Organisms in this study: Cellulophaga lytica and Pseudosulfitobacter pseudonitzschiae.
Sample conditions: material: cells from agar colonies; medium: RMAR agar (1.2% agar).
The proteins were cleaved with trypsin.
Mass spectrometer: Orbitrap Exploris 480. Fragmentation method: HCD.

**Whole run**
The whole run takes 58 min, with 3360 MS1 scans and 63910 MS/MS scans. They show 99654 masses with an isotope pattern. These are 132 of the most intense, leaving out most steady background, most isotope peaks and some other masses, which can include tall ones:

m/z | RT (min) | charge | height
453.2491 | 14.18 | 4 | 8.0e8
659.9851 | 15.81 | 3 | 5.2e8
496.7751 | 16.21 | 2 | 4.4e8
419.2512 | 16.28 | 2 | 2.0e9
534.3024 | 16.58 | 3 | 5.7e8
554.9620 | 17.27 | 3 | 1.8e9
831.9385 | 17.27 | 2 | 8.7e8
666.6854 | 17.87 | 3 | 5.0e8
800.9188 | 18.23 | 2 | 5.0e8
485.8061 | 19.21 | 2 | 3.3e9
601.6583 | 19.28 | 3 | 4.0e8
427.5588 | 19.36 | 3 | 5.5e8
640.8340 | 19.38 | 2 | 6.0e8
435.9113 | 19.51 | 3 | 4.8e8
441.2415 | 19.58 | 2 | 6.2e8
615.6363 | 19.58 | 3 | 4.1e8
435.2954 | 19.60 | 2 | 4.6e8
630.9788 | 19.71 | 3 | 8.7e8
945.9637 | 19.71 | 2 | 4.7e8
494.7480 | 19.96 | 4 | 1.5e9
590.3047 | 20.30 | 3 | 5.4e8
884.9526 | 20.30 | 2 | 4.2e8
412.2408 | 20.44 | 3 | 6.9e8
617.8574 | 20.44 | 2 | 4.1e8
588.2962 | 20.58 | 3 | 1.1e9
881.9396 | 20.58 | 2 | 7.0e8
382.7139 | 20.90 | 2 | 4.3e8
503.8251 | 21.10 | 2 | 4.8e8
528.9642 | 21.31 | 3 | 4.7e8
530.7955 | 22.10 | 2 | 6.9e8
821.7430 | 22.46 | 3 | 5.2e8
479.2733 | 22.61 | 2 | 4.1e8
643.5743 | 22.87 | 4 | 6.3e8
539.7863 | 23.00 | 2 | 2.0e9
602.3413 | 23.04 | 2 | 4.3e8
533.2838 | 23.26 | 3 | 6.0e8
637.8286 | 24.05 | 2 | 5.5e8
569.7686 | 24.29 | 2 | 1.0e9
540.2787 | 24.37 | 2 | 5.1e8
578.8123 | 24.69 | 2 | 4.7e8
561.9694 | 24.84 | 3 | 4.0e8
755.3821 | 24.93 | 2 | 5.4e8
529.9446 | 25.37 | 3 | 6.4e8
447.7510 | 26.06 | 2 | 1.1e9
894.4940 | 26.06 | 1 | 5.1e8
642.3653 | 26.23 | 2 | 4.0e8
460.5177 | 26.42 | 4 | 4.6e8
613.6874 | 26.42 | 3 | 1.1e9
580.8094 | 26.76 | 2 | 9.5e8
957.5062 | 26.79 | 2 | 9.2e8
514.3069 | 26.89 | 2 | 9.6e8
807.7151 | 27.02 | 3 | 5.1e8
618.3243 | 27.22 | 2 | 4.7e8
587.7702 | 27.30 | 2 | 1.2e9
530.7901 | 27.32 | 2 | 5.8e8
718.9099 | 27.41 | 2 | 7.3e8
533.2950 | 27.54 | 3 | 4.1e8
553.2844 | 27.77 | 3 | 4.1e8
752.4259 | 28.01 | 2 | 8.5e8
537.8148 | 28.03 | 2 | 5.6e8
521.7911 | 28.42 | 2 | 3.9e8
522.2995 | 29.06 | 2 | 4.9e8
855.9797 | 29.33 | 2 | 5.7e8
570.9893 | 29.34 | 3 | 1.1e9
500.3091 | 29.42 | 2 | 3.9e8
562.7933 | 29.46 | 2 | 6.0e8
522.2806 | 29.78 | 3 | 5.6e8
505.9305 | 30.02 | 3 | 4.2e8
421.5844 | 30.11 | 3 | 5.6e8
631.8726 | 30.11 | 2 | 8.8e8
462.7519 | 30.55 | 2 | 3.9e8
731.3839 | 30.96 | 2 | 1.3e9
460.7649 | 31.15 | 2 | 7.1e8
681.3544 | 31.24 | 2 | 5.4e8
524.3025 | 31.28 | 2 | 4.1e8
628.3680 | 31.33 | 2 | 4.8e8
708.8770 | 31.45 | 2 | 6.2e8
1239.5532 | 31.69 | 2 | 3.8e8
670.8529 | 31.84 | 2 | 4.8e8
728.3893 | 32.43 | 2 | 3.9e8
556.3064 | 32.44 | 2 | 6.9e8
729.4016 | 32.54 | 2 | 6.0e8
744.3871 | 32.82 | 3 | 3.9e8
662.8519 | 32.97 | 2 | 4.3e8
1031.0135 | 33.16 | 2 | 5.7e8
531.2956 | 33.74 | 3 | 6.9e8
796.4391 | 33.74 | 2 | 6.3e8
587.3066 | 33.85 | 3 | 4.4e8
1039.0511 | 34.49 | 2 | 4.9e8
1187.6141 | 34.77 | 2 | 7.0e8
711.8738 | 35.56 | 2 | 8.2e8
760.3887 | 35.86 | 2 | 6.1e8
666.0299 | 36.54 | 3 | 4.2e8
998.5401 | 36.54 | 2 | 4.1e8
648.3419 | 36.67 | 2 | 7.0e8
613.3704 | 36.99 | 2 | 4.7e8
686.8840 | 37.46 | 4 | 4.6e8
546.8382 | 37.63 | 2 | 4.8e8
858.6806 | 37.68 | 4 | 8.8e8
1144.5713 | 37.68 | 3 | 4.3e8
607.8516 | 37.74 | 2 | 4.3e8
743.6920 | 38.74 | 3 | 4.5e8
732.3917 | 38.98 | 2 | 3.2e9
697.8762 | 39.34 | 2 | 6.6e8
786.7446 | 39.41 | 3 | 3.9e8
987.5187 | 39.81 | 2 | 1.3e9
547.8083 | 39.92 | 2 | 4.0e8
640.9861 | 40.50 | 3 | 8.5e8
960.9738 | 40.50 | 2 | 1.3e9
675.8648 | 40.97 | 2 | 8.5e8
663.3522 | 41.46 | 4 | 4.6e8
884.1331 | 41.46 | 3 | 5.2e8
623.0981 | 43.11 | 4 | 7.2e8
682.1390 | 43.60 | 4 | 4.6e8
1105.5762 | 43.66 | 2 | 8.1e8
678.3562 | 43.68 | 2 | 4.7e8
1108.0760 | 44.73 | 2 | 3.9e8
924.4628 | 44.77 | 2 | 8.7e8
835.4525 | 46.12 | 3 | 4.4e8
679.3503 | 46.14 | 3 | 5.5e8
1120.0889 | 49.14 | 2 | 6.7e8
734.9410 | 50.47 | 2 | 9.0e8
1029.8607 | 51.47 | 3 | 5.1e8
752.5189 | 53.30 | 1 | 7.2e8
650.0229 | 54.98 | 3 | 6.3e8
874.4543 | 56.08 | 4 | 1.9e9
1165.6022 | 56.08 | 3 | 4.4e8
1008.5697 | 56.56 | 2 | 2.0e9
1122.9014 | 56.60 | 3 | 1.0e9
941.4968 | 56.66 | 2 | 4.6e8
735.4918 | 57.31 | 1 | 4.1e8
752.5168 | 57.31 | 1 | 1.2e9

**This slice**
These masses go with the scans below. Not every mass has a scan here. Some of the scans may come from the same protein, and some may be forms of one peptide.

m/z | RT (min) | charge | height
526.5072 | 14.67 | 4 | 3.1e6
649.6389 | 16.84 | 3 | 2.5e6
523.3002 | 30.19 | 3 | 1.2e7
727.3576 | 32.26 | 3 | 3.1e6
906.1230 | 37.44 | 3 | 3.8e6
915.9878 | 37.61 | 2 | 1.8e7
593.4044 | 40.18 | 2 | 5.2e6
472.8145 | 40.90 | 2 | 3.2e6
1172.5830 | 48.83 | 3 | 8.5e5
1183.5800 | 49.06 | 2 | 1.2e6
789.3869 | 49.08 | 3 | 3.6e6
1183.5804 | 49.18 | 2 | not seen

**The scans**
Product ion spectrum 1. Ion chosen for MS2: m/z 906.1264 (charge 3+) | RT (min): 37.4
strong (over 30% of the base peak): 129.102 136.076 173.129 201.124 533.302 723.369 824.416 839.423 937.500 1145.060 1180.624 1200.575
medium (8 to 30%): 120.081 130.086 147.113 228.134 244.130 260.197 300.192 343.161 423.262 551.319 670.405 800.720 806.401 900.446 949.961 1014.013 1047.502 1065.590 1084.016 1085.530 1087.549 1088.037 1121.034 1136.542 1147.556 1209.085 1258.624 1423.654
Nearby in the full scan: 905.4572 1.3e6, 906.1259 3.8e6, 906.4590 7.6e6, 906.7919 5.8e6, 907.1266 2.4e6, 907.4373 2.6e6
Peptide call: SLVQDFKNDNFDIDKLTGDQYLK (99%)
From: Esterase (Celly_2423, F0RHH4)
Fragment assignments:
120.081  imm F
129.102  y1-H2O+
130.086  y1-NH3+
136.076  imm Y
147.113  y1+
173.129  a2+
201.124  b2+
228.134  int. VQ
244.130  int. DK
260.197  y2+
300.192  b3+
343.161  int. VQD
423.262  y3+
533.302  y9++
551.319  y4+
723.369  y6+
806.401  y7-H2O+
824.416  y7+
900.446  parent-NH3+++
937.500  y8+
949.961  y16++
1014.013  y17++
1047.502  b9+
1065.590  y9+
1087.549  y18++
1136.542  y19-NH3++
1145.060  y19++
1147.556  b20++
1180.624  y10+
1200.575  y20-NH3++
1209.085  y20++
1258.624  y21++
1423.654  b12+

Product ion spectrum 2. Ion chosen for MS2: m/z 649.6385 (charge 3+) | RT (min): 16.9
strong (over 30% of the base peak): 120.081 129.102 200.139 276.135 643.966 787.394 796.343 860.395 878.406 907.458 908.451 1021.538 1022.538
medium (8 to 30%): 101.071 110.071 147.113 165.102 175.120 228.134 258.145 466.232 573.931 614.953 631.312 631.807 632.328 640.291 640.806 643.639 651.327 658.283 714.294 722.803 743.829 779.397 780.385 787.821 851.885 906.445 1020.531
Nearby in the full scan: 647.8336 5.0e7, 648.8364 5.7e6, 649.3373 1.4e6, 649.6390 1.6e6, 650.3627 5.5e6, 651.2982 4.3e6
Peptide call: NLKFEGENHSENSWQK (90%)
From: Esterase (Celly_2423, F0RHH4)
Fragment assignments:
101.071  imm Q
110.071  imm H
120.081  imm F
129.102  y1-H2O+
147.113  y1+
200.139  a2+
228.134  b2+
258.145  y2-NH3+
573.931  y14+++
632.328  b5+
643.639  parent-H2O+++
643.966  parent-NH3+++
658.283  y11++
714.294  y12-NH3++
722.803  y12++
743.829  b13++
787.821  y13-NH3++
796.343  y13++
851.885  y14-NH3++
860.395  y14++
878.406  y7+

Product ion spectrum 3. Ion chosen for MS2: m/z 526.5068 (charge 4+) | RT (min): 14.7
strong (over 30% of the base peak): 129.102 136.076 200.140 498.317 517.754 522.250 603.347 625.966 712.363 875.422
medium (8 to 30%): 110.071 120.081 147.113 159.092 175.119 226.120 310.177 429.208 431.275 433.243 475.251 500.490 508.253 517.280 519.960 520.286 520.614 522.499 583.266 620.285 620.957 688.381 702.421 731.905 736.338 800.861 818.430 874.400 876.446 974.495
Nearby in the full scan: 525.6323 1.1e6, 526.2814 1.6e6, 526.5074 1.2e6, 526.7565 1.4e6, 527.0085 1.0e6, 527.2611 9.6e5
Against scan 2, the neutral mass is about 156.10 Da heavier. Shifted by that mass, divided by the ion's charge: scan 2's y11++ to 736.338 (y12++ here), y12++ to 800.861 (y13++ here), y13++ to 874.400 (y14++ here), y14+++ to 625.966 (y15+++ here).
Peptide call: NLKFEGENHSENSWQKR (99%)
From: Esterase (Celly_2423, F0RHH4)
Fragment assignments:
110.071  imm H
120.081  imm F
159.092  imm W
175.119  y1+
200.140  a2+
429.208  y10+++
431.275  y3+
517.754  y8++
522.250  parent-NH3++++
522.499  parent-NH3++++ isotope
583.266  y14+++
625.966  y15+++
736.338  y12++
800.861  y13++
818.430  y6+
874.400  y14++
Another precursor seems to contribute: LRPETDYVKVNDK (3+), giving y1+ 147.113, y4+ 475.251, y5+ 603.347, y6+ 702.421, b6+ 712.363, b8+ 974.495

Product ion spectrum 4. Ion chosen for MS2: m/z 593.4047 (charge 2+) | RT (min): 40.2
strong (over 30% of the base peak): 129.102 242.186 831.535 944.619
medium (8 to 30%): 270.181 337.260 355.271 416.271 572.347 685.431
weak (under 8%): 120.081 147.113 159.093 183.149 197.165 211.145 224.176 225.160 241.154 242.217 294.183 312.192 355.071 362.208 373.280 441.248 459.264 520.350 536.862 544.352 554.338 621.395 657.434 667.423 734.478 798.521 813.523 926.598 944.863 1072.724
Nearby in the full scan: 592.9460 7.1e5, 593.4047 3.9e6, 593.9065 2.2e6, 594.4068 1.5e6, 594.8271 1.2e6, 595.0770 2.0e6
Peptide call: IKIPLTFLLK (99%)
From: Esterase (Celly_2423, F0RHH4)
Fragment assignments:
120.081  imm F
129.102  y1-H2O+
147.113  y1+
183.149  int. IP-CO
211.145  int. IP
224.176  b2-H2O+
225.160  b2-NH3+
242.186  b2+
294.183  int. PLT-H2O
312.192  int. PLT
337.260  b3-H2O+
355.271  b3+
362.208  int. LTF
373.280  y3+
416.271  y7++
459.264  int. PLTF
520.350  y4+
536.862  y9++
572.347  int. PLTFL
621.395  y5+
685.431  int. PLTFLL
734.478  y6+
813.523  b7+
831.535  y7+
944.619  y8+
1072.724  y9+

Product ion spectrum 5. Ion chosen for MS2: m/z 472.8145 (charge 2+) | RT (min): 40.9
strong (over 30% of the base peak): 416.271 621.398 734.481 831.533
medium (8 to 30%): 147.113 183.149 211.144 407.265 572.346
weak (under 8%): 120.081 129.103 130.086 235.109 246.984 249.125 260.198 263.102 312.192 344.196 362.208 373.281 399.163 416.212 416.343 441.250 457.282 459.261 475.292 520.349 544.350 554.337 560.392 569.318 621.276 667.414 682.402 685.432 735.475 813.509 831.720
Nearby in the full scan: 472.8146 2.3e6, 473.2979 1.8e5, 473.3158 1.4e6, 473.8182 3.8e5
Compared with scan 4, the neutral mass is about 241.18 Da lighter. Recurring here: that scan's y1+, y3+, y4+, y5+, y6+, y7+ and y7++. Moved by the same mass: scan 4's b7+ to 572.346 (b5+ here).
Peptide call: IPLTFLLK (99%)
From: Esterase (Celly_2423, F0RHH4)
Fragment assignments:
120.081  imm F
129.103  y1-H2O+
130.086  y1-NH3+
147.113  y1+
183.149  a2+
211.144  b2+
249.125  int. TF
260.198  y2+
312.192  int. PLT
344.196  int. LTF-H2O
362.208  int. LTF
373.281  y3+
407.265  b4-H2O+
416.271  y7++
459.261  int. PLTF
475.292  int. LTFL
520.349  y4+
544.350  a5+
554.337  b5-H2O+
572.346  b5+
621.398  y5+
667.414  b6-H2O+
685.432  b6+
734.481  y6+
831.533  y7+

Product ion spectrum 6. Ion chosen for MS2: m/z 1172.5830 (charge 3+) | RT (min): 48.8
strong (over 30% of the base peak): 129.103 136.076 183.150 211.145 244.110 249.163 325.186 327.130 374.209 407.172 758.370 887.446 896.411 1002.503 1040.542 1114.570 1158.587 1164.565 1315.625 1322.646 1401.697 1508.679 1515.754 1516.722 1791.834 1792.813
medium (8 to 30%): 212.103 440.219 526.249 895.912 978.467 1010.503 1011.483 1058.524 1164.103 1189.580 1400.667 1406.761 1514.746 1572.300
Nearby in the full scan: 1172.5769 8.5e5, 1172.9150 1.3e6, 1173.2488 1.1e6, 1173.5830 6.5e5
Peptide call: none found

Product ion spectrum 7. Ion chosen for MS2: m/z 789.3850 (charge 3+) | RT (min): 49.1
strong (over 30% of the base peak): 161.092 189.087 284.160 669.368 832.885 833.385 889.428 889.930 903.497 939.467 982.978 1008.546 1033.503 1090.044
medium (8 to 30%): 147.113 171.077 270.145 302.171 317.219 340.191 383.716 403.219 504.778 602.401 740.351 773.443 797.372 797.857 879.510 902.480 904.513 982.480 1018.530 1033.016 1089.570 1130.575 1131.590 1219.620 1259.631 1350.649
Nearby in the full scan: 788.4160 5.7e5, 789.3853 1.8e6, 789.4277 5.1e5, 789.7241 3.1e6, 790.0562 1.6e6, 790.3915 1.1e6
Peptide call: TSLTSVIADEMEADWDRVSIK (90%)
From: Aldehyde dehydrogenase (Pyrroloquinoline-quinone) (Celly_1798, F0RBY7)
Fragment assignments:
147.113  y1+
161.092  a2+
171.077  b2-H2O+
189.087  b2+
284.160  b3-H2O+
302.171  b3+
403.219  b4+
602.401  y5+
773.443  b8+
797.372  y13++
832.885  y14++
833.385  y14++ isotope
889.428  y15++
903.497  y7+
982.480  y17++
1018.530  y8+
1033.016  y18++
1089.570  y9+
Another precursor seems to contribute: NVRGELPLEVEDLEDEVLGLK (3+), giving y3+ 317.219, b6+ 669.368, b8+ 879.510, y8+ 902.480, b9+ 1008.546, y11+ 1259.631

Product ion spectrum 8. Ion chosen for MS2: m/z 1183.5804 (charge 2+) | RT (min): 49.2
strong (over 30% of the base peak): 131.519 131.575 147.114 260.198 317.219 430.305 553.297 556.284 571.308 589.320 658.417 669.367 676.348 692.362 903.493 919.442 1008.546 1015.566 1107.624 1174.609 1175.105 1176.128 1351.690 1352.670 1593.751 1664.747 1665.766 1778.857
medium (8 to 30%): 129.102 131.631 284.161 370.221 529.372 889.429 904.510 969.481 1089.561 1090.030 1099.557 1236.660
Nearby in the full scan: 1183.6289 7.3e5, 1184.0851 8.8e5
Same neutral mass as scan 7, in a different charge state and at about the same time. The peaks in common include that scan's y1+, y7+, y9+ and y15++.
Peptide call: TSLTSVIADEMEADWDRVSIK (90%)
From: Aldehyde dehydrogenase (Pyrroloquinoline-quinone) (Celly_1798, F0RBY7)
Fragment assignments:
129.102  y1-H2O+
147.114  y1+
260.198  y2+
284.161  b3-H2O+
571.308  b6-H2O+
589.320  b6+
889.429  y15++
903.493  y7+
1089.561  y9+
1593.751  y13+
1664.747  y14+
Another precursor seems to contribute: NVRGELPLEVEDLEDEVLGLK (2+), giving y3+ 317.219, b3+ 370.221, y4+ 430.305, y5+ 529.372, b5+ 556.284, y6+ 658.417, b6+ 669.367, b9+ 1008.546, y9+ 1015.566, b10+ 1107.624, b11+ 1236.660, b12+ 1351.690

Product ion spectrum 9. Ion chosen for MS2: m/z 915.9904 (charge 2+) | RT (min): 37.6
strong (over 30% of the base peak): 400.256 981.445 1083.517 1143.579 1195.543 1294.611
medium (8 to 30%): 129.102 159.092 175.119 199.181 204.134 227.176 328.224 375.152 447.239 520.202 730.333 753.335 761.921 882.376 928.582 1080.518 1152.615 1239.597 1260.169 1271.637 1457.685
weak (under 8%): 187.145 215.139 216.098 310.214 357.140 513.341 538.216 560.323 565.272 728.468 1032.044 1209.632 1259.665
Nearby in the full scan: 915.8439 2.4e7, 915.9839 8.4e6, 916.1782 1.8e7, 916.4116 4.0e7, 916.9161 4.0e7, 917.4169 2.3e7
Peptide call: no confident match
A peptide near this m/z would explain some peaks: GTDTYVDVVEGMQFDR (2+), giving y1+ 175.119, b4+ 375.152, b5+ 538.216, y4+ 565.272, y6+ 753.335, y7+ 882.376, y8+ 981.445, y9+ 1080.518, y10+ 1195.543, y11+ 1294.611

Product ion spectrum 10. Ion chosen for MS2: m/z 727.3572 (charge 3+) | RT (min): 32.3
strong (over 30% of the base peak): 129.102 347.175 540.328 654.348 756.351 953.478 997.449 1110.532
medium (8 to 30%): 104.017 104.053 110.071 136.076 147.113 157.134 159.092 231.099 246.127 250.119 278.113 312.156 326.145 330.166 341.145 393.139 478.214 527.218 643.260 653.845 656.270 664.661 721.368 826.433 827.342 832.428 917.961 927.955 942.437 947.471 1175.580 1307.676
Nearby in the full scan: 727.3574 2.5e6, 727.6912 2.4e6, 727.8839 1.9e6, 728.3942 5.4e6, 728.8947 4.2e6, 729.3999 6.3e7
Peptide call: no confident match

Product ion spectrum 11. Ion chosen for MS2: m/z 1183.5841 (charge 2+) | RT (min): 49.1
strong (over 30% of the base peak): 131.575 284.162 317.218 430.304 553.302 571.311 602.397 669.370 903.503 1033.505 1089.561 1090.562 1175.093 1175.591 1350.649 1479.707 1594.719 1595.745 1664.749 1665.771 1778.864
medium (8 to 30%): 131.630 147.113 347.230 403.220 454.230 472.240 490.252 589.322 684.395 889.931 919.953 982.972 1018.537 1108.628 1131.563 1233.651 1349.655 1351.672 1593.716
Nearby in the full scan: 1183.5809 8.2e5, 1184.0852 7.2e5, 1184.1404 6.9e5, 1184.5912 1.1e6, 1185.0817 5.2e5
Same precursor as scan 8 and at about the same time. Shared peaks include that scan's b6+, y1+, y7+, y9+ and y14+.
Peptide call: TSLTSVIADEMEADWDRVSIK (99%)
From: Aldehyde dehydrogenase (Pyrroloquinoline-quinone) (Celly_1798, F0RBY7)
Fragment assignments:
147.113  y1+
284.162  b3-H2O+
347.230  y3+
403.220  b4+
472.240  b5-H2O+
490.252  b5+
571.311  b6-H2O+
589.322  b6+
602.397  y5+
684.395  b7-H2O+
903.503  y7+
1018.537  y8+
1089.561  y9+
1349.655  y11+
1350.649  y11+ isotope
1593.716  y13+
1664.749  y14+

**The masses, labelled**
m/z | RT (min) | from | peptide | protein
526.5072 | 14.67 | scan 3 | NLKFEGENHSENSWQKR | Esterase (F0RHH4)
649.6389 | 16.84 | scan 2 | NLKFEGENHSENSWQK | Esterase (F0RHH4)
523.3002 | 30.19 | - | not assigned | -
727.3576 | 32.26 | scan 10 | not assigned | -
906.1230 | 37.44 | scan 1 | SLVQDFKNDNFDIDKLTGDQYLK | Esterase (F0RHH4)
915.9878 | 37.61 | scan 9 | not assigned | -
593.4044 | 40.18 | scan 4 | IKIPLTFLLK | Esterase (F0RHH4)
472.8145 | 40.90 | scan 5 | IPLTFLLK | Esterase (F0RHH4)
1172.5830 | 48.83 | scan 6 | not assigned | -
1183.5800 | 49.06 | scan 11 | TSLTSVIADEMEADWDRVSIK | Aldehyde dehydrogenase (Pyrroloquinoline-quinone) (F0RBY7)
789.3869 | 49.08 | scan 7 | TSLTSVIADEMEADWDRVSIK | Aldehyde dehydrogenase (Pyrroloquinoline-quinone) (F0RBY7)
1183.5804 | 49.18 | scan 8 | TSLTSVIADEMEADWDRVSIK | Aldehyde dehydrogenase (Pyrroloquinoline-quinone) (F0RBY7)

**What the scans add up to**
- Scans 1, 2, 3, 4 and 5: 5 peptides of Esterase (Celly_2423, F0RHH4). These scans cover residues 147-169 and 292-318 of its 342 residues.